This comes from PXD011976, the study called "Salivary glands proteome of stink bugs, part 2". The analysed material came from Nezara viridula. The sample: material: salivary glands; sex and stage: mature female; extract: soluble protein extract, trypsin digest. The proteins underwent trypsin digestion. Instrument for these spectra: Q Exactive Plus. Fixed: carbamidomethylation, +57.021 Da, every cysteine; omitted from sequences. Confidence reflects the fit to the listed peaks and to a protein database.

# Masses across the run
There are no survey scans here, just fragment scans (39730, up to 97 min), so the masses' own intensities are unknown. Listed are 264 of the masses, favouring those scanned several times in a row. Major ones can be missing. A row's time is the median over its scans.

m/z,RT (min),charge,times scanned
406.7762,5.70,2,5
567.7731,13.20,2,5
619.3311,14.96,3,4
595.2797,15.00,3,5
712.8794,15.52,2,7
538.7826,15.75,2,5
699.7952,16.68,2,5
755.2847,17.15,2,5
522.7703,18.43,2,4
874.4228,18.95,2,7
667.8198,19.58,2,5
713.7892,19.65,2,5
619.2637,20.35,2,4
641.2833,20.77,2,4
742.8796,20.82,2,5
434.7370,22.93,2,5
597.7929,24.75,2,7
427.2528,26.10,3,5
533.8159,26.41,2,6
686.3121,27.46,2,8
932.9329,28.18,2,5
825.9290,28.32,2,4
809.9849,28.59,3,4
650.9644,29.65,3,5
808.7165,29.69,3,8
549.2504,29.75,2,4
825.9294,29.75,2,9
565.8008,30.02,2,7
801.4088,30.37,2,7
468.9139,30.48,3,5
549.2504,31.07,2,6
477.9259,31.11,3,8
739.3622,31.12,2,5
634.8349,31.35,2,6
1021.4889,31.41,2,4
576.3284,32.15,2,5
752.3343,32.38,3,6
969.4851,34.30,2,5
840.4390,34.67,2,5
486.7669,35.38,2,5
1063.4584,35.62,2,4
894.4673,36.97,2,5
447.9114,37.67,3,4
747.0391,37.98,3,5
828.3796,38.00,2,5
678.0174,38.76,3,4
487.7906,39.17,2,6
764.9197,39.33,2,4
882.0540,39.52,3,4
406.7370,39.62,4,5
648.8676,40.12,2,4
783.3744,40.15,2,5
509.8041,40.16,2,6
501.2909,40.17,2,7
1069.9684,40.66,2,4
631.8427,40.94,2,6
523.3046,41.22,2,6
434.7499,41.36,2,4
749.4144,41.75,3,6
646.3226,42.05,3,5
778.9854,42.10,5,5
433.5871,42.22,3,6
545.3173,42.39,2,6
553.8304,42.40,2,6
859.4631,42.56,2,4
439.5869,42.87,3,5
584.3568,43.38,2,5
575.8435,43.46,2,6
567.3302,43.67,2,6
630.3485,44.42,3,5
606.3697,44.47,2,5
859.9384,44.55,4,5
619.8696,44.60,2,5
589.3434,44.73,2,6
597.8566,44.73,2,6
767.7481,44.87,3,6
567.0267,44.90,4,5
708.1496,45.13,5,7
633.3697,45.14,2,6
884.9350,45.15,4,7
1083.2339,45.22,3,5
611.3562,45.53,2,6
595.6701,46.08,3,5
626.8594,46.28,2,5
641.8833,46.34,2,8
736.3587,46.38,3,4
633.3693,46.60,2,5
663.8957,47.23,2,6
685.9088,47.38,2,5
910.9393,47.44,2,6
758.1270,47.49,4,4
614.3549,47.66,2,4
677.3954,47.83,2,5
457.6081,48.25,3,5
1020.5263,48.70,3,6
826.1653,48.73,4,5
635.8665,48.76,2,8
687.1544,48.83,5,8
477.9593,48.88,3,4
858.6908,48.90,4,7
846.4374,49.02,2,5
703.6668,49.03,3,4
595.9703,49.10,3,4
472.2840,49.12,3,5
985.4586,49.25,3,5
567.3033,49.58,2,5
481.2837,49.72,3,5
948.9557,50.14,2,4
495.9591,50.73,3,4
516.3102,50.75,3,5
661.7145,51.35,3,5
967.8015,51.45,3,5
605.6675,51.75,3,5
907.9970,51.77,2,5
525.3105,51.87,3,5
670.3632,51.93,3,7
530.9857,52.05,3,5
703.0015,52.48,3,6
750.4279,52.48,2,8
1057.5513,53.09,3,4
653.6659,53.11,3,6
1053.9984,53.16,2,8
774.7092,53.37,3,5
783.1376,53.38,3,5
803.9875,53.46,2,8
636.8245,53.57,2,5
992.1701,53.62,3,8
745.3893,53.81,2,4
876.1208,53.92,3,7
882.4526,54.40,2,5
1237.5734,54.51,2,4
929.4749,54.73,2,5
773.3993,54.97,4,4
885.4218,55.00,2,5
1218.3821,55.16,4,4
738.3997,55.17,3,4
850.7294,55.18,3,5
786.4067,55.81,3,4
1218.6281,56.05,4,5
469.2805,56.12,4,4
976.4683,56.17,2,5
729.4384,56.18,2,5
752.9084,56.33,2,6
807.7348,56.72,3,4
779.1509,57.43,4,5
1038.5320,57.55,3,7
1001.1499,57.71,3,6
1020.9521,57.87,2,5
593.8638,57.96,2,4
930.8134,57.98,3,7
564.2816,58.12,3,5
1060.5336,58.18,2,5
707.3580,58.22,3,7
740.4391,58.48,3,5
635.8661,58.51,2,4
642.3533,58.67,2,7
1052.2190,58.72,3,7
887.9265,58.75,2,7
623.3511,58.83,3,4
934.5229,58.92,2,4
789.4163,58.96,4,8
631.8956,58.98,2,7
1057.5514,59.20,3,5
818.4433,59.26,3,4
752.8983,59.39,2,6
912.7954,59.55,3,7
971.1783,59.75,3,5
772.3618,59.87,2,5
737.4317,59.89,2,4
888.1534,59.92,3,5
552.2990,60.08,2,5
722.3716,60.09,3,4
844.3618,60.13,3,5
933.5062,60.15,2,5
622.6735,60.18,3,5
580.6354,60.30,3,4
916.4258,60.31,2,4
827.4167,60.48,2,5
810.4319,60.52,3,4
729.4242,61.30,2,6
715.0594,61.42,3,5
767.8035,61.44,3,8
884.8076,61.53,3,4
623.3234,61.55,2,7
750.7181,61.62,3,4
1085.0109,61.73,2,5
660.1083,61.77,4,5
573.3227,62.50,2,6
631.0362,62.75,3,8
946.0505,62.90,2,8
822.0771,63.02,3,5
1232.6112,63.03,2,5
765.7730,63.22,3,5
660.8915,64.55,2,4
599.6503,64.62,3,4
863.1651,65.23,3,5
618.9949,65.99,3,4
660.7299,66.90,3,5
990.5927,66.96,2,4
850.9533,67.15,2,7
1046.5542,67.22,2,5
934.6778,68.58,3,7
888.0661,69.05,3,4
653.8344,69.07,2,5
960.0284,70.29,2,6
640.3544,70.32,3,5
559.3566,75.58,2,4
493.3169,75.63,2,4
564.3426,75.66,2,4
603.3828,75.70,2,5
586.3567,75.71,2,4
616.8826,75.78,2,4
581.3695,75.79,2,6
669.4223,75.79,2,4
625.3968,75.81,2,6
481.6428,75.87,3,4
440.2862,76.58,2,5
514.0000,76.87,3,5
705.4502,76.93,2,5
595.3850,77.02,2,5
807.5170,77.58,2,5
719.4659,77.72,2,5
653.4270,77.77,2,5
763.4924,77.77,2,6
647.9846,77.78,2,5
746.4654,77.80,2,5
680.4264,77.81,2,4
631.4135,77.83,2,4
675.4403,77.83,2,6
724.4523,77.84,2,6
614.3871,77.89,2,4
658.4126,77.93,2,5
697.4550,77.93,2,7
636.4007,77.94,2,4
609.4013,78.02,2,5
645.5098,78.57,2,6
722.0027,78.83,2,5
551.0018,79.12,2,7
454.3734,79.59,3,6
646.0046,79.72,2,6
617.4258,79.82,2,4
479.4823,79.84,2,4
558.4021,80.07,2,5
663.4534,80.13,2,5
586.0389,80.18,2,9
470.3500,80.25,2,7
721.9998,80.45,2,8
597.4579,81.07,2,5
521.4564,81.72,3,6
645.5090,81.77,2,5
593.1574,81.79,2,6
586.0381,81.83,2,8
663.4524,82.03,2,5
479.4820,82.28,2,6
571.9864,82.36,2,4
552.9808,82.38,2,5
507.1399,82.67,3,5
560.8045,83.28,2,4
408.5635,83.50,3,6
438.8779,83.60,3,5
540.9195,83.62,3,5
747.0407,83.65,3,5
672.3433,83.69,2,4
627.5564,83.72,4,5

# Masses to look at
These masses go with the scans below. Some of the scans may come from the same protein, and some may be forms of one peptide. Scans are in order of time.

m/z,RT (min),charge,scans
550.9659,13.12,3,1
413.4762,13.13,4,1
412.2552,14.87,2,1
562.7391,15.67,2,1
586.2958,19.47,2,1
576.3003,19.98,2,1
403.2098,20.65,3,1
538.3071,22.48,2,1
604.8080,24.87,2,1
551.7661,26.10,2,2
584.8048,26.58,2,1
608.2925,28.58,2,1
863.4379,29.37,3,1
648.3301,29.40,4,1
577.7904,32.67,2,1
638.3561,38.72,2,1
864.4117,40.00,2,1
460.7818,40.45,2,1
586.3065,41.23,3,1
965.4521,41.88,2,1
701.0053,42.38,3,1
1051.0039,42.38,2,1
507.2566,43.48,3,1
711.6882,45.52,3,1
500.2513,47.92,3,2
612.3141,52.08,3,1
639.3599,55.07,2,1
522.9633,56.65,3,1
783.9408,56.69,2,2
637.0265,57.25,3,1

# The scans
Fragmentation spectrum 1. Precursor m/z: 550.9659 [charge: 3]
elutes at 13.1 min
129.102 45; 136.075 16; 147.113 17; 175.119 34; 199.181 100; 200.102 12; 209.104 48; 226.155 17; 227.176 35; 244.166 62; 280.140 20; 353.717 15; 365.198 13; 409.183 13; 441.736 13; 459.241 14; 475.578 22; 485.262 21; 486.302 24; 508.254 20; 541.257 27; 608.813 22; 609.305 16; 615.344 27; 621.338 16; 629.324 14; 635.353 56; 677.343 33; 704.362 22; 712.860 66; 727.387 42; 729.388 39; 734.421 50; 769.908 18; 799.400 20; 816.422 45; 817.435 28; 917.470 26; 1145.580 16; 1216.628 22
Identified fragments: 147.113: y1 +K | 244.166: y2 +P | 486.302: y4 +NK | 615.344: y5 +E | 729.388: y6 +N | 365.198: y6++ | 816.422: y7 +S | 917.470: y8 +T | 459.241: y8++ | 1145.580: y10 +EV | 1216.628: y11 +A | 608.813: y11++ | 677.343: y12++ +H | 712.860: y13++ +A | 475.578: y13+++ | 227.176: b2 +LI | 635.353: b6 | 734.421: b7 +V | 704.362: b13++ | 129.102: y1-H2O | 226.155: y2-H2O | 799.400: y7-NH3 | 199.181: a2 | 209.104: int AH | 280.140: int AHA | 409.183: int AHAE
Top hit: LIAHAEVTSNENKPK
Confidence in the match: confident, 99%

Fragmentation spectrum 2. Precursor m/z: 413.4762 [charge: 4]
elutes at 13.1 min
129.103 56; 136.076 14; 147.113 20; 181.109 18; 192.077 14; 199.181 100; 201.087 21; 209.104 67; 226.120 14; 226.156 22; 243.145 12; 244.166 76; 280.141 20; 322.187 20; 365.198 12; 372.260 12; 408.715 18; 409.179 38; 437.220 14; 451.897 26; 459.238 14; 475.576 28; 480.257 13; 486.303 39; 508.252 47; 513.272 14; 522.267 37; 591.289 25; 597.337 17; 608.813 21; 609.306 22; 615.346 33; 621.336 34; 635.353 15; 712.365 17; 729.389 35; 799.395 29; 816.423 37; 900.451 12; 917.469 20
The same neutral mass as scan 1, in a different charge state and at about the same time. Recurring here: that scan's y5, y6, y6++, y7, y8, y8++, y11++ and y13+++.
Identified fragments: 147.113: y1 +K | 244.166: y2 +P | 372.260: y3 +K | 486.303: y4 +N | 615.346: y5 +E | 729.389: y6 +N | 365.198: y6++ | 816.423: y7 +S | 408.715: y7++ | 917.469: y8 +T | 459.238: y8++ | 608.813: y11++ +AEV | 451.897: y12+++ +H | 475.576: y13+++ +A | 513.272: y14+++ +I | 635.353: b6 | 129.103: y1-H2O | 226.156: y2-H2O | 597.337: y5-H2O | 712.365: y6-NH3 | 799.395: y7-NH3 | 900.451: y8-NH3 | 199.181: a2 | 181.109: int AH-CO | 201.087: int AE | 209.104: int AH | 243.145: int NK | 280.141: int AHA | 322.187: int IAH
Top hit: LIAHAEVTSNENKPK
Confidence in the match: confident, 99%

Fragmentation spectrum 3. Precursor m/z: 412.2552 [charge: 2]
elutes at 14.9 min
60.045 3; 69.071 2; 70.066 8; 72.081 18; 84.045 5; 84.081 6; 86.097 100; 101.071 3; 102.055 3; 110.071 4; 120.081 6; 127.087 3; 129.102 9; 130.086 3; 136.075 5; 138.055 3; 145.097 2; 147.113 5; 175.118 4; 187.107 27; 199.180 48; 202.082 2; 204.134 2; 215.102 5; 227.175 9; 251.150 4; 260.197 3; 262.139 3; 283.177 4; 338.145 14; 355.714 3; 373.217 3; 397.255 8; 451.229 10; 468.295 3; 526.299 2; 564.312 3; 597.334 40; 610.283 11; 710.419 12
Identified fragments: 147.113: y1 +K | 260.197: y2 +L | 397.255: y3 +H | 526.299: y4 +E | 597.334: y5 +A | 710.419: y6 +I | 355.714: y6++ | 227.175: b2 +II | 564.312: b5 +AEH | 129.102: y1-H2O | 130.086: y1-NH3 | 199.180: a2 | 251.150: int HL | 338.145: int AEH | 451.229: int IAEH | 84.045: immonium E-H2O | 84.081: immonium K-NH3 | 86.097: immonium L/I | 102.055: immonium E | 110.071: immonium H
Top hit: IIAEHLK
Confidence in the match: confident, 99%

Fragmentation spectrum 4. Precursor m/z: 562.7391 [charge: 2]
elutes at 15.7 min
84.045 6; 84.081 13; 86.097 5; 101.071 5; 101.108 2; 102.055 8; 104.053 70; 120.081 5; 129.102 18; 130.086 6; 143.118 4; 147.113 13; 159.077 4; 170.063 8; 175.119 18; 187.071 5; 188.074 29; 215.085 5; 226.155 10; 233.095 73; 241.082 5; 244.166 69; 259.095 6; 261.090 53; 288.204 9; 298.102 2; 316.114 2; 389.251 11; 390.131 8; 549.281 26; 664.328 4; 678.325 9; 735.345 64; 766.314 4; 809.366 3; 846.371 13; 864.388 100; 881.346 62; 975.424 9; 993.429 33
Identified fragments: 175.119: y1 +R | 288.204: y2 +L | 389.251: y3 +T | 549.281: y4 +C | 678.325: y5 +E | 735.345: y6 +G | 864.388: y7 +E | 993.429: y8 +E | 261.090: b2 +ME | 390.131: b3 +E | 846.371: y7-H2O | 975.424: y8-H2O | 233.095: a2 | 159.077: int EG-CO | 187.071: int EG | 241.082: int EE-H2O | 259.095: int EE | 298.102: int EEG-H2O | 316.114: int EEG | 84.045: immonium E-H2O | 86.097: immonium L/I | 102.055: immonium E | 104.053: immonium M
Top hit: MEEGECTLR
Confidence in the match: confident, 99%

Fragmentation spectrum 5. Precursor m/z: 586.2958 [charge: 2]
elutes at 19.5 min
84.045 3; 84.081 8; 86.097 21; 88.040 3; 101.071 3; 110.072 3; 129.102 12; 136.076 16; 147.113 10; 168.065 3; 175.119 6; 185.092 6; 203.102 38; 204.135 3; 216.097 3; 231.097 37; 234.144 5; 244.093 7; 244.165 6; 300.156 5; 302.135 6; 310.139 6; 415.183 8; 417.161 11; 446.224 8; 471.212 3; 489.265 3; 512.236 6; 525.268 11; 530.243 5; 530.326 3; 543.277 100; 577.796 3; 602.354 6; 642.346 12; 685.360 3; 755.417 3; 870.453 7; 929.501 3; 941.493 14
Identified fragments: 147.113: y1 +K | 234.144: y2 +S | 446.224: y4 +PD | 543.277: y5 +P | 642.346: y6 +V | 870.453: y8 +DL | 941.493: y9 +A | 231.097: b2 +TE | 302.135: b3 +A | 417.161: b4 +D | 530.243: b5 +L | 129.102: y1-H2O | 525.268: y5-H2O | 512.236: b5-H2O | 203.102: a2 | 300.156: int ADL | 310.139: int PPD | 84.045: immonium E-H2O | 84.081: immonium K-NH3 | 86.097: immonium L/I | 88.040: immonium D
Top hit: TEADLVPPDSK
Confidence in the match: confident, 99%

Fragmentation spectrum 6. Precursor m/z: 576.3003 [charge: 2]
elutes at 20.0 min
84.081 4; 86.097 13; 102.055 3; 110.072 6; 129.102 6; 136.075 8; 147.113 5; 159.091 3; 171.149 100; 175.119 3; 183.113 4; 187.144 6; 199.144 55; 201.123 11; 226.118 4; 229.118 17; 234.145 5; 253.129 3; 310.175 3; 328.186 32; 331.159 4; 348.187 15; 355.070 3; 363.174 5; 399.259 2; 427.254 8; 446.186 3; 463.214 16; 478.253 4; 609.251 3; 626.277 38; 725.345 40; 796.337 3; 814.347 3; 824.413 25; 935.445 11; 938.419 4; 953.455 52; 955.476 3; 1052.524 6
Identified fragments: 147.113: y1 +K | 234.145: y2 +S | 348.187: y3 +N | 463.214: y4 +D | 626.277: y5 +Y | 725.345: y6 +V | 363.174: y6++ | 824.413: y7 +V | 953.455: y8 +E | 1052.524: y9 +V | 199.144: b2 +VV | 328.186: b3 +E | 427.254: b4 +V | 129.102: y1-H2O | 331.159: y3-NH3 | 446.186: y4-NH3 | 609.251: y5-NH3 | 935.445: y8-H2O | 310.175: b3-H2O | 171.149: a2 | 399.259: a4 | 201.123: int VE-CO | 229.118: int VE | 84.081: immonium K-NH3 | 102.055: immonium E | 136.075: immonium Y
Top hit: VVEVVYDNSK
Confidence in the match: confident, 99%

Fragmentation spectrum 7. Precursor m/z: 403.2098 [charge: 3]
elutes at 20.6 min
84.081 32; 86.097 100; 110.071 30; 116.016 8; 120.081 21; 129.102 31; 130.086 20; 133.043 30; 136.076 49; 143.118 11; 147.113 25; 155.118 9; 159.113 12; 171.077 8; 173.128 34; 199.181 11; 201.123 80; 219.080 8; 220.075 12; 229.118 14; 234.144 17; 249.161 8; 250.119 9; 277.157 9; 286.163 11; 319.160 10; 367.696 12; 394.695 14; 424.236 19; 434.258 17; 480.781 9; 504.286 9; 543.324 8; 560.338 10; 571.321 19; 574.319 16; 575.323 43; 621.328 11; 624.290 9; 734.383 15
Identified fragments: 147.113: y1 +K | 234.144: y2 +S | 434.258: y4 +TV | 571.321: y5 +H | 286.163: y5++ | 734.383: y6 +Y | 367.696: y6++ | 424.236: y7++ +L | 480.781: y8++ +L | 129.102: y1-H2O | 130.086: y1-NH3 | 277.157: y5-H2O++ | 133.043: a1 | 220.075: a2 | 173.128: int SL-CO | 201.123: int SL | 84.081: immonium K-NH3 | 86.097: immonium L/I | 110.071: immonium H | 136.076: immonium Y
Top hit: CSLLYHTVSK
Confidence in the match: confident, 99%

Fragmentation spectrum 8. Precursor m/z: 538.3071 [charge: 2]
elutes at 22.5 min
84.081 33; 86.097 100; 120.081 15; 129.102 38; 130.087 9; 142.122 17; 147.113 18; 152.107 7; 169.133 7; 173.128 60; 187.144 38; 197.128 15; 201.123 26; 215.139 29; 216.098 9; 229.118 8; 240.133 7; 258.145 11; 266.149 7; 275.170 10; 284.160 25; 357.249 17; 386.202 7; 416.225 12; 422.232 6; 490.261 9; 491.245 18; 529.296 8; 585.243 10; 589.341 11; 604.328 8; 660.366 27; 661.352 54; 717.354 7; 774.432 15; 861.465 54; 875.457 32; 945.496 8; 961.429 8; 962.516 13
Identified fragments: 147.113: y1 +K | 275.170: y2 +Q | 491.245: y4 +SE | 604.328: y5 +L | 661.352: y6 +G | 774.432: y7 +L | 861.465: y8 +S | 962.516: y9 +T | 215.139: b2 +LT | 129.102: y1-H2O | 130.087: y1-NH3 | 258.145: y2-NH3 | 386.202: y3-H2O | 422.232: y8-H2O++ | 197.128: b2-H2O | 284.160: b3-H2O | 187.144: a2 | 529.296: precursor-H2O++ | 173.128: int SL-CO | 201.123: int SL | 84.081: immonium K-NH3 | 86.097: immonium L/I
Top hit: LTSLGLSEQK
Confidence in the match: fairly confident, 90%

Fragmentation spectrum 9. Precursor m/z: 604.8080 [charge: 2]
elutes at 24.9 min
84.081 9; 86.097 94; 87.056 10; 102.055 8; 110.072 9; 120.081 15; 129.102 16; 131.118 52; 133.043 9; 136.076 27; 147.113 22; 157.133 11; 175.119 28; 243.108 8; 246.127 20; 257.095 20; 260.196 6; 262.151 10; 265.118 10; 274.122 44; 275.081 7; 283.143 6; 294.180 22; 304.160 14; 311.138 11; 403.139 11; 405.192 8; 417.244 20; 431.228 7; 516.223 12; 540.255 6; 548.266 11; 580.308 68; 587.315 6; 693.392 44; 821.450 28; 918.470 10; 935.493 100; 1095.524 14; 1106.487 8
Identified fragments: 175.119: y1 +R | 304.160: y2 +E | 417.244: y3 +I | 580.308: y4 +Y | 693.392: y5 +I | 821.450: y6 +Q | 935.493: y7 +N | 1095.524: y8 +C | 548.266: y8++ | 274.122: b2 +LC | 516.223: b4 +NQ | 918.470: y7-NH3 | 246.127: a2 | 243.108: int NQ | 275.081: int CN | 403.139: int CNQ | 86.097: immonium L/I | 87.056: immonium N | 102.055: immonium E | 133.043: immonium C(cam) | 136.076: immonium Y
Top hit: LCNQIYIER
Confidence in the match: confident, 99%

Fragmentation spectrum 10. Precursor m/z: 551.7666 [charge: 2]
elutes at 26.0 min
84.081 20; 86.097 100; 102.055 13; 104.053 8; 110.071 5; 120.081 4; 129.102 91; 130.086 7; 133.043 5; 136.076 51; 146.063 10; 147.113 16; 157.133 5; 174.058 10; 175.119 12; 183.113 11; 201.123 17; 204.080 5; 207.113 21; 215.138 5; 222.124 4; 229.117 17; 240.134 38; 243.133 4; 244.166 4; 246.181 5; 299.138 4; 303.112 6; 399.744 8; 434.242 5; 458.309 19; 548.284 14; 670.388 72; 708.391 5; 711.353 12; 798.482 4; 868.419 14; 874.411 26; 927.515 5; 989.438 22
Identified fragments: 147.113: y1 +K | 708.391: y6 | 868.419: y7 +C | 129.102: y1-H2O | 130.086: y1-NH3 | 207.113: a2 | 84.081: immonium K-NH3 | 86.097: immonium L/I | 133.043: immonium C(cam) | 136.076: immonium Y
Top hit: AYCDGYLIK
Confidence in the match: fairly confident, 90%

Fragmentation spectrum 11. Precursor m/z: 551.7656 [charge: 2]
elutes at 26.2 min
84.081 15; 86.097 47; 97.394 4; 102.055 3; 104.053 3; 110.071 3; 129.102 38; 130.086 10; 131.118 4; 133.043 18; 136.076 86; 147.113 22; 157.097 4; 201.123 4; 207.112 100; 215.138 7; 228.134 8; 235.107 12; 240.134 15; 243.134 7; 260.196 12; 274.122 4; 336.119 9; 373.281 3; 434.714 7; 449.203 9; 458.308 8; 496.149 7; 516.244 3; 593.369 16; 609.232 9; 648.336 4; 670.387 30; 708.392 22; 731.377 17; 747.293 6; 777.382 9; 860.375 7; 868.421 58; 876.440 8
Same precursor as scan 10 and at about the same time. Recurring here: that scan's y1, y6 and y7.
Identified fragments: 147.113: y1 +K | 260.196: y2 +I | 373.281: y3 +L | 593.369: y5 +GY | 708.392: y6 +D | 868.421: y7 +C | 434.714: y7++ | 516.244: y8++ +Y | 235.107: b2 +AY | 129.102: y1-H2O | 130.086: y1-NH3 | 207.112: a2 | 336.119: int DGY | 449.203: int DGYL | 496.149: int YCDG | 84.081: immonium K-NH3 | 86.097: immonium L/I | 133.043: immonium C(cam) | 136.076: immonium Y
Top hit: AYCDGYLIK
Confidence in the match: confident, 99%

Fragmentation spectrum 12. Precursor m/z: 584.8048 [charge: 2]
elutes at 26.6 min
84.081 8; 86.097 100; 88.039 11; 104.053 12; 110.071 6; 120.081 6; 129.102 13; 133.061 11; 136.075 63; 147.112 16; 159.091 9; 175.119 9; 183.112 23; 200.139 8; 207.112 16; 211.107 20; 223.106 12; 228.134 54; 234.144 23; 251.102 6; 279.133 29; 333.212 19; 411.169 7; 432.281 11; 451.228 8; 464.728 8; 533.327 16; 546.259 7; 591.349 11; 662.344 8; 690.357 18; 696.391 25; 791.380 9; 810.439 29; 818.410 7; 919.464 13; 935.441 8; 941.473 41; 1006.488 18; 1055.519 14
Identified fragments: 147.112: y1 +K | 234.144: y2 +S | 333.212: y3 +V | 432.281: y4 +V | 533.327: y5 +T | 696.391: y6 +Y | 810.439: y7 +N | 941.473: y8 +M | 1055.519: y9 +N | 228.134: b2 +LN | 129.102: y1-H2O | 211.107: b2-NH3 | 200.139: a2 | 84.081: immonium K-NH3 | 86.097: immonium L/I | 104.053: immonium M | 136.075: immonium Y
Top hit: LNMNYTVVSK
Confidence in the match: confident, 99%
Looks chimeric with: YSTQSWIER/2 at m/z 585.28, with 175.119: y1 | 251.102: b2 | 690.357: y5 | 818.410: y6 | 919.464: y7 | 1006.488: y8

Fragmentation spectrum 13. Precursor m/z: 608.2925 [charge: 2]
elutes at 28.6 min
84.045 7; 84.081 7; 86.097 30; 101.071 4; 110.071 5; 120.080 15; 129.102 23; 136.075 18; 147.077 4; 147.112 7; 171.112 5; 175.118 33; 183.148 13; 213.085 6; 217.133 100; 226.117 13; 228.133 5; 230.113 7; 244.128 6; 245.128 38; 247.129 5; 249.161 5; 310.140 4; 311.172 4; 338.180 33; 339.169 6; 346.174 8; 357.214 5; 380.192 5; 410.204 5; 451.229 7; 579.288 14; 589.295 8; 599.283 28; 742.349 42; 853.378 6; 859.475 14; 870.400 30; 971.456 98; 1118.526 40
Identified fragments: 175.118: y1 +R | 451.229: y3 +FE | 579.288: y4 +Q | 742.349: y5 +Y | 870.400: y6 +Q | 971.456: y7 +T | 1118.526: y8 +F | 245.128: b2 +PF | 346.174: b3 +T | 853.378: y6-NH3 | 217.133: a2 | 599.283: precursor-H2O++ | 230.113: int TQ | 84.045: immonium E-H2O | 101.071: immonium Q | 120.080: immonium F | 136.075: immonium Y
Top hit: PFTQYQFER
Confidence in the match: confident, 99%

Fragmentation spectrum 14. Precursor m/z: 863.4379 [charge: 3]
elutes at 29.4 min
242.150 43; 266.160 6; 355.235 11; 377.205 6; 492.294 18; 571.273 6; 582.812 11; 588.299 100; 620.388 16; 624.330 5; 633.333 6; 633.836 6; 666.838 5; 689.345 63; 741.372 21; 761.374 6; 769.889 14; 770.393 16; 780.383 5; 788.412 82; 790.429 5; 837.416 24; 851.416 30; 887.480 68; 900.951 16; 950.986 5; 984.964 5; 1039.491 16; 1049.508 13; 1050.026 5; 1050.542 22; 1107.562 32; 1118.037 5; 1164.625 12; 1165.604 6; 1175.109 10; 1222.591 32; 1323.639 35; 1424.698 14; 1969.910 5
Identified fragments: 377.205: y3 +TEK | 588.299: y5 +PN | 689.345: y6 +T | 788.412: y7 +V | 887.480: y8 +V | 1050.542: y9 +Y | 1107.562: y10 +G | 1222.591: y11 +D | 1323.639: y12 +T | 1424.698: y13 +T | 984.964: y18++ | 242.150: b2 +LQ | 355.235: b3 +L | 492.294: b4 +H | 620.388: b5 +K | 1164.625: b10 | 582.812: b10++ | 633.333: b11++ +T | 741.372: b13++ +TD | 769.889: b14++ +G | 851.416: b15++ +Y | 900.951: b16++ +V | 571.273: y5-NH3 | 770.393: y7-H2O | 624.330: b11-H2O++ | 761.374: b14-NH3++ | 266.160: int HK | 633.836: b11++ 13C
Top hit: LQLHKPGENFTTDGYVVTPNTEK
Confidence in the match: confident, 99%

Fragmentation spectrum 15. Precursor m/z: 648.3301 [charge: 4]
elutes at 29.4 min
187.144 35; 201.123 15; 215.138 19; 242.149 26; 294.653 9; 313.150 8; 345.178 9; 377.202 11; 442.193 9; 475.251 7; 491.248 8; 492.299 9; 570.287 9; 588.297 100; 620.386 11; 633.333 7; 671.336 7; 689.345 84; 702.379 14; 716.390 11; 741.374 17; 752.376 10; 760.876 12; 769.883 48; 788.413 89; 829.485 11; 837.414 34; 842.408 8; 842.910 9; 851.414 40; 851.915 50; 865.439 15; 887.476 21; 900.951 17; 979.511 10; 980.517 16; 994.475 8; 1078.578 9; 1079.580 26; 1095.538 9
Identified fragments: 377.202: y3 +TEK | 491.248: y4 +N | 588.297: y5 +P | 294.653: y5++ | 689.345: y6 +T | 345.178: y6++ | 788.413: y7 +V | 887.476: y8 +V | 242.149: b2 +LQ | 620.386: b5 +LHK | 633.333: b11++ | 741.374: b13++ +TD | 769.883: b14++ +G | 851.414: b15++ +Y | 900.951: b16++ +V | 570.287: y5-H2O | 671.336: y6-H2O | 760.876: b14-H2O++ | 842.408: b15-H2O++ | 201.123: int VT | 313.150: int TPN | 442.193: int PNTE | 842.910: b15-H2O++ 13C | 851.915: b15++ 13C
Top hit: LQLHKPGENFTTDGYVVTPNTEK via the M+2 peak
Confidence in the match: confident, 99%

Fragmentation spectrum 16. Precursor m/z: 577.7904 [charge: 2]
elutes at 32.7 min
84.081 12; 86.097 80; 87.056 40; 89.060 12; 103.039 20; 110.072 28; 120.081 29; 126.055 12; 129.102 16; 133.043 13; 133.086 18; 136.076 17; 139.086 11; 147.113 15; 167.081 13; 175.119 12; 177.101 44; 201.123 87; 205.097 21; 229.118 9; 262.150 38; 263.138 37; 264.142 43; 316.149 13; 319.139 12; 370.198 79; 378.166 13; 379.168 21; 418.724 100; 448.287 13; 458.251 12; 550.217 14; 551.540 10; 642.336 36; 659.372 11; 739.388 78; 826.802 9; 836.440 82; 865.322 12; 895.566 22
Identified fragments: 175.119: y1 +R | 458.251: y3 +PW | 642.336: y5 +PS | 739.388: y6 +P | 370.198: y6++ | 836.440: y7 +P | 418.724: y7++ | 205.097: b2 +GF | 319.139: b3 +N | 177.101: a2 | 87.056: immonium N | 120.081: immonium F
Top hit: GFNPPPSPWR
Confidence in the match: confident, 99%

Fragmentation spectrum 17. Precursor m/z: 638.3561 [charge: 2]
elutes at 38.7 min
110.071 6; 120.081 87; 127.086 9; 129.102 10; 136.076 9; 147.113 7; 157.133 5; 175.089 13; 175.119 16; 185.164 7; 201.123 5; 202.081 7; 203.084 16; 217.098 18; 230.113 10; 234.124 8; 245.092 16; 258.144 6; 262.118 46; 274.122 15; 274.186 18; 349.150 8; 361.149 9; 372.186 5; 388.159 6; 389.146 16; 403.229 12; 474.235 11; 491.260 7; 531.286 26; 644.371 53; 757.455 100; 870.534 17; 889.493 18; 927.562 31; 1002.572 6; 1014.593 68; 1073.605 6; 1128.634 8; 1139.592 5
Identified fragments: 175.119: y1 +R | 274.186: y2 +V | 403.229: y3 +E | 531.286: y4 +Q | 644.371: y5 +L | 757.455: y6 +L | 870.534: y7 +I | 927.562: y8 +G | 1014.593: y9 +S | 1128.634: y10 +N | 262.118: b2 +FN | 349.150: b3 +S | 245.092: b2-NH3 | 388.159: b4-H2O | 389.146: b4-NH3 | 234.124: a2 | 202.081: int NS | 258.144: int SGI | 372.186: int NSGI | 120.081: immonium F
Top hit: FNSGILLQEVR
Confidence in the match: confident, 99%

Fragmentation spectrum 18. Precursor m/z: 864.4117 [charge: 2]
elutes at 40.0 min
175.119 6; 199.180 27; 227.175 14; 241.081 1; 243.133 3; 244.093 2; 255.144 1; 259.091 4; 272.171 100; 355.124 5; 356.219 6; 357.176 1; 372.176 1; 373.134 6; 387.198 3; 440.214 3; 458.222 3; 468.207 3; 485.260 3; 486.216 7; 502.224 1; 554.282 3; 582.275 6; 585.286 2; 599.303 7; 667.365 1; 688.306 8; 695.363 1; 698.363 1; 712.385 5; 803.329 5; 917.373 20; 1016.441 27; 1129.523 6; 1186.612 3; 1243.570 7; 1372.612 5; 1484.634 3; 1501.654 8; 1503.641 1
Identified fragments: 175.119: y1 +R | 272.171: y2 +P | 387.198: y3 +D | 502.224: y4 +D | 688.306: y5 +W | 803.329: y6 +D | 917.373: y7 +N | 1016.441: y8 +V | 1129.523: y9 +I | 1243.570: y10 +N | 1372.612: y11 +E | 1501.654: y12 +E | 227.175: b2 +LI | 356.219: b3 +E | 485.260: b4 +E | 599.303: b5 +N | 712.385: b6 +I | 255.144: y2-NH3 | 1484.634: y12-NH3 | 582.275: b5-NH3 | 695.363: b6-NH3 | 199.180: a2 | 241.081: int EE-H2O | 243.133: int IE | 244.093: int EN | 259.091: int EE | 355.124: int EEN-H2O | 357.176: int ENI | 372.176: int IEE | 373.134: int EEN | 486.216: int IEEN
Top hit: LIEENIVNDWDDPR
Confidence in the match: confident, 99%

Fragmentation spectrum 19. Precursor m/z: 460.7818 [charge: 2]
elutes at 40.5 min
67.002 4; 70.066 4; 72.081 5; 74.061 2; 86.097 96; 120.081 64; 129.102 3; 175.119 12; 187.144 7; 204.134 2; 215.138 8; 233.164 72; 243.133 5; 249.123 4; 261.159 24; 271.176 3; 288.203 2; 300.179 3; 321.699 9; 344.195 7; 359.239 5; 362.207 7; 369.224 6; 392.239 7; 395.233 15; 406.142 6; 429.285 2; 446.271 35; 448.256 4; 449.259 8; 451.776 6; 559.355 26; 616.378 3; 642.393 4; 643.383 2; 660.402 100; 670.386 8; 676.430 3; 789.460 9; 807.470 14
Identified fragments: 175.119: y1 +R | 288.203: y2 +L | 359.239: y3 +A | 446.271: y4 +S | 559.355: y5 +L | 660.402: y6 +T | 807.470: y7 +F | 261.159: b2 +LF | 362.207: b3 +T | 271.176: y2-NH3 | 642.393: y6-H2O | 321.699: y6-H2O++ | 789.460: y7-H2O | 395.233: y7-H2O++ | 344.195: b3-H2O | 233.164: a2 | 451.776: precursor-H2O++ | 187.144: int TL-CO | 215.138: int TL | 249.123: int FT | 74.061: immonium T | 86.097: immonium L/I | 120.081: immonium F
Top hit: LFTLSALR
Confidence in the match: confident, 99%

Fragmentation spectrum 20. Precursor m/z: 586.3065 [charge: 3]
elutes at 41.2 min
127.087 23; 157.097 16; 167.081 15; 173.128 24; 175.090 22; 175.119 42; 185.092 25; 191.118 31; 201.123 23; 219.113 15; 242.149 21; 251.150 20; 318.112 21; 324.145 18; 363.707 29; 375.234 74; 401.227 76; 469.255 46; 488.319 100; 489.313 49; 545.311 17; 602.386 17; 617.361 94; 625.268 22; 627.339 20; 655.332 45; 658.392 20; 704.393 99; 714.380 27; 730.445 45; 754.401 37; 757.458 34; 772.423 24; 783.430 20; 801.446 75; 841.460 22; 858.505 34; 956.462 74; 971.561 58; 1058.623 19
Identified fragments: 175.119: y1 +R | 375.234: y3 +TV | 488.319: y4 +I | 617.361: y5 +E | 704.393: y6 +S | 801.446: y7 +P | 401.227: y7++ | 219.113: b2 +AF | 469.255: b4 +IH | 655.332: b5 +W | 754.401: b6 +V | 956.462: b8 +SD | 783.430: y7-H2O | 191.118: a2 | 627.339: a5 | 157.097: int PS-CO | 167.081: int PS-H2O | 185.092: int PS | 251.150: int IH | 324.145: int HW
Top hit: AFIHWVSDPSEITVR
Confidence in the match: confident, 99%
Looks chimeric with: LSLQQLTQLK/2 at m/z 586.36, with 201.123: b2 | 602.386: y5 | 730.445: y6 | 858.505: y7 | 1058.623: y9

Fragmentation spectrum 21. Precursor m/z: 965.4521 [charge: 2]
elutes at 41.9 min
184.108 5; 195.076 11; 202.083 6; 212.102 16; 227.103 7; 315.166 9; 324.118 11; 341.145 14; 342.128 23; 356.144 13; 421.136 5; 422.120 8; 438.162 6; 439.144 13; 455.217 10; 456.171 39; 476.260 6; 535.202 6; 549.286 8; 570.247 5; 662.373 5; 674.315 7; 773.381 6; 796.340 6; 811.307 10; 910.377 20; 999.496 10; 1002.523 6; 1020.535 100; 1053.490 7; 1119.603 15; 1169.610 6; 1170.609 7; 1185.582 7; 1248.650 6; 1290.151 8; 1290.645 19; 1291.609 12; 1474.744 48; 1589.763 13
Identified fragments: 549.286: y5 | 662.373: y6 +L | 1020.535: y10 | 1119.603: y11 +V | 1248.650: y12 +E | 1474.744: y14 +PE | 1589.763: y15 +D | 212.102: b2 +NP | 341.145: b3 +E | 456.171: b4 +D | 811.307: b7 +PEE | 910.377: b8 +V | 1002.523: y10-H2O | 195.076: b2-NH3 | 324.118: b3-NH3 | 438.162: b4-H2O | 439.144: b4-NH3 | 184.108: a2 | 227.103: int PE | 342.128: int PED | 356.144: int PEE
Top hit: NPEDPEEVPGGFLSDVTK
Confidence in the match: fairly confident, 90%

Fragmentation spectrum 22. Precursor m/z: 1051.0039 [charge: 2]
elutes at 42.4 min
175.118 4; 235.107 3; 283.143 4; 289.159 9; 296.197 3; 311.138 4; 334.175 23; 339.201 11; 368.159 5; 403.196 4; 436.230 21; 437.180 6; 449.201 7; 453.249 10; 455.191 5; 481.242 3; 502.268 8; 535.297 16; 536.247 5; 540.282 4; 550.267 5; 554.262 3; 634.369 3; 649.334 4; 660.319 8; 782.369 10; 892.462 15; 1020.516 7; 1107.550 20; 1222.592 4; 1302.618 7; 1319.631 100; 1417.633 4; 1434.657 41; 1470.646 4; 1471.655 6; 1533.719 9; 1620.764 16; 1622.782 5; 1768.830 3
Identified fragments: 175.118: y1 +R | 289.159: y2 +N | 436.230: y3 +F | 535.297: y4 +V | 634.369: y5 +V | 892.462: y8 +GSN | 1020.516: y9 +Q | 1107.550: y10 +S | 1319.631: y12 +PD | 660.319: y12++ | 1434.657: y13 +D | 1533.719: y14 +V | 1620.764: y15 +S | 334.175: b3 +IGY | 481.242: b4 +F | 782.369: b7 +SVD | 1417.633: y13-NH3 | 550.267: b5-H2O | 649.334: b6-H2O | 453.249: a4 | 235.107: int FS | 283.143: int YF-CO | 311.138: int YF | 368.159: int GYF | 449.201: int FSVD | 455.191: int GYFS
Top hit: IGYFSVDPDSQGSNVVFNR
Confidence in the match: confident, 99%

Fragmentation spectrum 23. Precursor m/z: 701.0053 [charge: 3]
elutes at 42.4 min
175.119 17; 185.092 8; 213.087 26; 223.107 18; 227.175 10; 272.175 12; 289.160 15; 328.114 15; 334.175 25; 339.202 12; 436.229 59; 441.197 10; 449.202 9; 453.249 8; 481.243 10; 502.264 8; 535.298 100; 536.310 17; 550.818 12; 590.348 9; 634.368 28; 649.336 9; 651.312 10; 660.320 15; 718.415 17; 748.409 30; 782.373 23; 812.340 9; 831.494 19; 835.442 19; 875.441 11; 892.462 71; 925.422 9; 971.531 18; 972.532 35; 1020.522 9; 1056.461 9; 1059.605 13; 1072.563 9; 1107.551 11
Same neutral mass as scan 22, at another charge and at about the same time. The peaks in common include scan 22's y2, y3, y4, y5, y8, y9, y10 and y12++.
Identified fragments: 175.119: y1 +R | 289.160: y2 +N | 436.229: y3 +F | 535.298: y4 +V | 634.368: y5 +V | 748.409: y6 +N | 835.442: y7 +S | 892.462: y8 +G | 1020.522: y9 +Q | 1107.551: y10 +S | 660.320: y12++ +PD | 334.175: b3 +IGY | 481.243: b4 +F | 782.373: b7 +SVD | 875.441: y8-NH3 | 651.312: y12-H2O++ | 649.336: b6-H2O | 453.249: a4 | 185.092: int DP-CO | 213.087: int DP | 328.114: int DPD | 449.202: int FSVD
Top hit: IGYFSVDPDSQGSNVVFNR
Confidence in the match: confident, 99%

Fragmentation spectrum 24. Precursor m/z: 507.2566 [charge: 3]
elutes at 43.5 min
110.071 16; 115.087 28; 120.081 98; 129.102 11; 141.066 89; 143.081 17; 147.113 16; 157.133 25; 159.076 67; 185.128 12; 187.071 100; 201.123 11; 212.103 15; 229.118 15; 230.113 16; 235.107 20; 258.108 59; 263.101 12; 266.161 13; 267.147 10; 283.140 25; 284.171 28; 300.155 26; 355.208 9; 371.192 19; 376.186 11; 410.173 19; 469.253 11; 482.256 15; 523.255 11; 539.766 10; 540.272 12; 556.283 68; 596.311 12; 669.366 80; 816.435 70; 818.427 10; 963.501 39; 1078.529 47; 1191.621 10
Identified fragments: 147.113: y1 +K | 284.171: y2 +H | 355.208: y3 +A | 469.253: y4 +N | 556.283: y5 +S | 669.366: y6 +L | 816.435: y7 +F | 963.501: y8 +F | 482.256: y8++ | 1078.529: y9 +D | 539.766: y9++ | 1191.621: y10 +L | 596.311: y10++ | 187.071: b2 +AD | 258.108: b3 +A | 129.102: y1-H2O | 266.161: y2-H2O | 267.147: y2-NH3 | 159.076: a2 | 230.113: a3 | 115.087: int AA-CO | 143.081: int AA | 157.133: int AL-CO | 185.128: int AL | 201.123: int LS | 229.118: int LD | 235.107: int DF-CO | 263.101: int DF | 300.155: int ALD | 371.192: int DAAL | 376.186: int LDF | 410.173: int DFF | 523.255: int LDFF | 110.071: immonium H | 120.081: immonium F | 540.272: y9++ 13C
Top hit: ADAALDFFLSNAHK
Confidence in the match: confident, 99%

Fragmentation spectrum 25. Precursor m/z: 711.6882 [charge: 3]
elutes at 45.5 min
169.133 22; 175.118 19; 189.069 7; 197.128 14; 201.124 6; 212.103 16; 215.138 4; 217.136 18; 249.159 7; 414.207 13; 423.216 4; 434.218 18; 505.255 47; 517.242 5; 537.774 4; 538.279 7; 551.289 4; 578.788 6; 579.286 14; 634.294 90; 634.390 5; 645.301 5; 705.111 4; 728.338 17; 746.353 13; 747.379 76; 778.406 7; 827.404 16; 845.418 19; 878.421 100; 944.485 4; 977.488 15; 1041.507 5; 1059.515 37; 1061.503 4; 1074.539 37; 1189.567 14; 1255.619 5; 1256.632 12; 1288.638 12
Identified fragments: 175.118: y1 +R | 434.218: y3 +CV | 505.255: y4 +A | 634.294: y5 +E | 747.379: y6 +L | 878.421: y7 +M | 977.488: y8 +V | 1074.539: y9 +P | 537.774: y9++ | 1189.567: y10 +D | 1288.638: y11 +V | 189.069: b2 +MG | 517.242: b6 | 645.301: b7 +Q | 746.353: b8 +T | 845.418: b9 +V | 944.485: b10 +V | 1059.515: b11 +D | 728.338: b8-H2O | 827.404: b9-H2O | 1041.507: b11-H2O | 169.133: int PV-CO | 197.128: int PV | 201.124: int VT
Top hit: MGVTGAQTVVDPVMLEACVR
Confidence in the match: confident, 99%

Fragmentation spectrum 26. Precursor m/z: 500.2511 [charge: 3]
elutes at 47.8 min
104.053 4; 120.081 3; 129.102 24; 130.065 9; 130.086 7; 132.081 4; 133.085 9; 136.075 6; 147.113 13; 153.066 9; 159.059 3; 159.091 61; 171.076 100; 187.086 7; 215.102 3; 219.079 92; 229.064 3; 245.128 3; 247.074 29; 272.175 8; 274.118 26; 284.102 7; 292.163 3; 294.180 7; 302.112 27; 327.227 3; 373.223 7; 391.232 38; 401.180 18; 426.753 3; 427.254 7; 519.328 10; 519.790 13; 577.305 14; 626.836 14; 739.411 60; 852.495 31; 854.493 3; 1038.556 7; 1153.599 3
Identified fragments: 147.113: y1 +K | 294.180: y2 +F | 391.232: y3 +P | 519.328: y4 +K | 739.411: y6 +GY | 852.495: y7 +L | 426.753: y7++ | 519.790: y8++ +W | 1153.599: y9 +D | 577.305: y9++ | 626.836: y10++ +V | 247.074: b2 +DM | 129.102: y1-H2O | 130.086: y1-NH3 | 373.223: y3-H2O | 229.064: b2-H2O | 219.079: a2 | 215.102: int VD | 245.128: int PF | 274.118: int DW-CO | 292.163: int YK | 302.112: int DW | 401.180: int VDW | 104.053: immonium M | 120.081: immonium F | 136.075: immonium Y | 159.091: immonium W
Top hit: DMVDWLGYKPFK
Confidence in the match: confident, 99%

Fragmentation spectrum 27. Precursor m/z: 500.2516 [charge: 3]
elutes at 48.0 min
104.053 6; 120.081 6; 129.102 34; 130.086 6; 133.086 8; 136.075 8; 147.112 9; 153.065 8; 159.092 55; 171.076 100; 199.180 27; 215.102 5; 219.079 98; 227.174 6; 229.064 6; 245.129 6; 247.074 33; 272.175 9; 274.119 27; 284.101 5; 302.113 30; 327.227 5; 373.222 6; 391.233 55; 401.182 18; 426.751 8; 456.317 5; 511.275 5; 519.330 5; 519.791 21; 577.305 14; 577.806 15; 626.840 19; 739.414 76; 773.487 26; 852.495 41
Same precursor as scan 26 and at about the same time. The peaks in common include that scan's y3, y4, y6, y7, y7++, y8++, y9++ and y10++.
Identified fragments: 147.112: y1 +K | 391.233: y3 +PF | 519.330: y4 +K | 739.414: y6 +GY | 852.495: y7 +L | 426.751: y7++ | 519.791: y8++ +W | 577.305: y9++ +D | 626.840: y10++ +V | 247.074: b2 +DM | 129.102: y1-H2O | 130.086: y1-NH3 | 373.222: y3-H2O | 511.275: y8-NH3++ | 229.064: b2-H2O | 219.079: a2 | 215.102: int VD | 245.129: int PF | 274.119: int DW-CO | 302.113: int DW | 401.182: int VDW | 104.053: immonium M | 120.081: immonium F | 136.075: immonium Y | 159.092: immonium W | 577.806: y9++ 13C
Top hit: DMVDWLGYKPFK
Confidence in the match: confident, 99%

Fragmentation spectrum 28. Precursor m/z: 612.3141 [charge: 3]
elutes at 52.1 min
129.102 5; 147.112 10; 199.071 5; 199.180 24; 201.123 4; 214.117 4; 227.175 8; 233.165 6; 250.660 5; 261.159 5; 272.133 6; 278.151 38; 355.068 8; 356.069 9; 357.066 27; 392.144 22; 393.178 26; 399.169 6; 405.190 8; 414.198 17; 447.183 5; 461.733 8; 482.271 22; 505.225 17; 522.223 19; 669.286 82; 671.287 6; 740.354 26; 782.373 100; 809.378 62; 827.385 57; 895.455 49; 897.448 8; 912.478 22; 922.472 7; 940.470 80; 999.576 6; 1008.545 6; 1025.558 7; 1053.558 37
Identified fragments: 147.112: y1 +K | 278.151: y2 +M | 393.178: y3 +D | 522.223: y4 +E | 669.286: y5 +F | 782.373: y6 +L | 895.455: y7 +L | 1008.545: y8 +L | 272.133: b2 +DR | 482.271: b4 +PI | 740.354: b6 +EE | 827.385: b7 +S | 414.198: b7++ | 940.470: b8 +L | 1053.558: b9 +L | 129.102: y1-H2O | 809.378: b7-H2O | 405.190: b7-H2O++ | 922.472: b8-H2O | 461.733: b8-H2O++ | 912.478: a8 | 1025.558: a9 | 199.180: int LL-CO | 201.123: int SL | 227.175: int LL | 233.165: int LF-CO | 261.159: int LF | 392.144: int FED | 505.225: int LFED
Top hit: DRPIEESLLLFEDMK
Confidence in the match: confident, 99%

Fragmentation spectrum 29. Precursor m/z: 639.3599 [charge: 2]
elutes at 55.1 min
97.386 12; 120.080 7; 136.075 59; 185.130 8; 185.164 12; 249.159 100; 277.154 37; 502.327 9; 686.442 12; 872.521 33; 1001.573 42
Identified fragments: 502.327: y4 | 686.442: y6 +AL | 872.521: y7 +W | 1001.573: y8 +E | 277.154: b2 +LY | 249.159: a2 | 185.130: int AL | 136.075: immonium Y
Top hit: LYEWALELIK
Confidence in the match: fairly confident, 90%

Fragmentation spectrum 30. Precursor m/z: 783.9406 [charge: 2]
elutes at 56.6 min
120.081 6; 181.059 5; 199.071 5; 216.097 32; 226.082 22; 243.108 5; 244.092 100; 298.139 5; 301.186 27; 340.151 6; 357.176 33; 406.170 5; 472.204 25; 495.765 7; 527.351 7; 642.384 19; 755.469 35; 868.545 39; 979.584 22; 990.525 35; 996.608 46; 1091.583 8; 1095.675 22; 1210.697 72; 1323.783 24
Identified fragments: 301.186: y3 +GPK | 527.351: y5 +LL | 642.384: y6 +D | 755.469: y7 +L | 868.545: y8 +L | 996.608: y9 +Q | 1095.675: y10 +V | 1210.697: y11 +D | 1323.783: y12 +I | 244.092: b2 +NE | 357.176: b3 +I | 472.204: b4 +D | 979.584: y9-NH3 | 226.082: b2-H2O | 340.151: b3-NH3 | 216.097: a2
Top hit: NEIDVQLLDLLGPK
Confidence in the match: confident, 99%

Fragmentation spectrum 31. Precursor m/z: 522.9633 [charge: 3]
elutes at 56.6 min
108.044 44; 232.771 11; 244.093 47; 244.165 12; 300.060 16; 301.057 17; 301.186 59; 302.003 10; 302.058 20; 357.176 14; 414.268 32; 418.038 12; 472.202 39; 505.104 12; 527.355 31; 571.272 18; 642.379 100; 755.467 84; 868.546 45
The same neutral mass as scan 30, in a different charge state and at about the same time. Recurring here: scan 30's b2, b3, b4, y3, y5, y6, y7 and y8.
Identified fragments: 244.165: y2 +PK | 301.186: y3 +G | 414.268: y4 +L | 527.355: y5 +L | 642.379: y6 +D | 755.467: y7 +L | 868.546: y8 +L | 244.093: b2 +NE | 357.176: b3 +I | 472.202: b4 +D | 571.272: b5 +V
Top hit: NEIDVQLLDLLGPK
Confidence in the match: confident, 99%

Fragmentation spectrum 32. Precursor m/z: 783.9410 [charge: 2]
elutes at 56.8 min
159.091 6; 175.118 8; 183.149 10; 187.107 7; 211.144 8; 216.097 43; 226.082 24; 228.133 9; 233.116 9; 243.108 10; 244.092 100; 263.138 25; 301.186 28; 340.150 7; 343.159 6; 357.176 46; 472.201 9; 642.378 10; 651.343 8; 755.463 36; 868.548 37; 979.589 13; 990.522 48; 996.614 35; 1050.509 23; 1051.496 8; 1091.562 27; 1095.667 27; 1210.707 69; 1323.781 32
The same neutral mass as scan 31, in a different charge state and at about the same time. The peaks in common include that scan's b2, b3, b4, y3, y6, y7 and y8.
Identified fragments: 301.186: y3 +GPK | 642.378: y6 +DLL | 755.463: y7 +L | 868.548: y8 +L | 996.614: y9 +Q | 1095.667: y10 +V | 1210.707: y11 +D | 1323.781: y12 +I | 244.092: b2 +NE | 357.176: b3 +I | 472.201: b4 +D | 979.589: y9-NH3 | 226.082: b2-H2O | 340.150: b3-NH3 | 216.097: a2 | 228.133: int VQ | 343.159: int DVQ
Top hit: NEIDVQLLDLLGPK
Confidence in the match: confident, 99%

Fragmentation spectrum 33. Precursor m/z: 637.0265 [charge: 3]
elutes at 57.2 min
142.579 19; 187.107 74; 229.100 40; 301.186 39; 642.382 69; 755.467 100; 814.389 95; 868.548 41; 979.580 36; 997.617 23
Against scan 31, this peptide measures about 342.19 Da heavier. Shared peaks include that scan's y3, y6, y7 and y8. Shifted by that mass: that scan's b4 to 814.389 (b7 here).
Identified fragments: 301.186: y3 +GPK | 642.382: y6 +DLL | 755.467: y7 +L | 868.548: y8 +L | 814.389: b7 | 979.580: y9-NH3 | 187.107: a2
Top hit: DVKNEIDVQLLDLLGPK
Confidence in the match: fairly confident, 90%

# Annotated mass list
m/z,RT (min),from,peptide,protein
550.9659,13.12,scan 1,LIAHAEVTSNENKPK,glutamine--tRNA ligase (A0A9P0HEG5)
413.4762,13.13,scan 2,LIAHAEVTSNENKPK,glutamine--tRNA ligase (A0A9P0HEG5)
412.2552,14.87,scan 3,IIAEHLK,glutamine--tRNA ligase (A0A9P0HEG5)
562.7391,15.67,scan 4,MEEGECTLR,glutamine--tRNA ligase (A0A9P0HEG5)
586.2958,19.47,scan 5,TEADLVPPDSK,glutamine--tRNA ligase (A0A9P0HEG5)
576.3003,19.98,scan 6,VVEVVYDNSK,glutamine--tRNA ligase (A0A9P0HEG5)
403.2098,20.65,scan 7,CSLLYHTVSK,glutamine--tRNA ligase (A0A9P0HEG5)
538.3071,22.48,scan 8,LTSLGLSEQK,glutamine--tRNA ligase (A0A9P0HEG5)
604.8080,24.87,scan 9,LCNQIYIER,glutamine--tRNA ligase (A0A9P0HEG5)
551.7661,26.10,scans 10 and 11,AYCDGYLIK,glutamine--tRNA ligase (A0A9P0HEG5)
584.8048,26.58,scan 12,LNMNYTVVSK,glutamine--tRNA ligase (A0A9P0HEG5)
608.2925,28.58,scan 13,PFTQYQFER,glutamine--tRNA ligase (A0A9P0HEG5)
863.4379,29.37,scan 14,LQLHKPGENFTTDGYVVTPNTEK,glutamine--tRNA ligase (A0A9P0HEG5)
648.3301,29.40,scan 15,LQLHKPGENFTTDGYVVTPNTEK via the M+2 peak,glutamine--tRNA ligase (A0A9P0HEG5)
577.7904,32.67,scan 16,GFNPPPSPWR,glutamine--tRNA ligase (A0A9P0HEG5)
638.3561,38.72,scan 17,FNSGILLQEVR,glutamine--tRNA ligase (A0A9P0HEG5)
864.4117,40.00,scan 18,LIEENIVNDWDDPR,glutamine--tRNA ligase (A0A9P0HEG5)
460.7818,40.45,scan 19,LFTLSALR,glutamine--tRNA ligase (A0A9P0HEG5)
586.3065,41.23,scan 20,AFIHWVSDPSEITVR,glutamine--tRNA ligase (A0A9P0HEG5)
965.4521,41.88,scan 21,NPEDPEEVPGGFLSDVTK,glutamine--tRNA ligase (A0A9P0HEG5)
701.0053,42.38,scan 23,IGYFSVDPDSQGSNVVFNR,glutamine--tRNA ligase (A0A9P0HEG5)
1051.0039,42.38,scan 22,IGYFSVDPDSQGSNVVFNR,glutamine--tRNA ligase (A0A9P0HEG5)
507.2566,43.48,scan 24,ADAALDFFLSNAHK,glutamine--tRNA ligase (A0A9P0HEG5)
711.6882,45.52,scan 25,MGVTGAQTVVDPVMLEACVR,glutamine--tRNA ligase (A0A9P0HEG5)
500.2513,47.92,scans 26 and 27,DMVDWLGYKPFK,glutamine--tRNA ligase (A0A9P0HEG5)
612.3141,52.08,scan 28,DRPIEESLLLFEDMK,glutamine--tRNA ligase (A0A9P0HEG5)
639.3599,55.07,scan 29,LYEWALELIK,glutamine--tRNA ligase (A0A9P0HEG5)
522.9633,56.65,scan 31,NEIDVQLLDLLGPK,glutamine--tRNA ligase (A0A9P0HEG5)
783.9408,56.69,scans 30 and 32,NEIDVQLLDLLGPK,glutamine--tRNA ligase (A0A9P0HEG5)
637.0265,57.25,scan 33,DVKNEIDVQLLDLLGPK,glutamine--tRNA ligase (A0A9P0HEG5)

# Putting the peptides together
- Scans 1, 2, 3, 4, 5, 6, 7, 8, 9, 10, 11, 12, 13, 14, 15, 16, 17, 18, 19, 20, 21, 22, 23, 24, 25, 26, 27, 28, 29, 30, 31, 32 and 33: 26 peptides of glutamine--tRNA ligase (NEZAVI_LOCUS9727, A0A9P0HEG5). These scans cover residues 8-17, 49-58, 85-98, 142-152, 162-189, 226-255, 317-328, 339-348, 364-388, 392-400, 484-493, 499-520, 536-555, 603-611, 642-651, 656-685, 695-712, 720-728 and 732-759 of its 770 residues.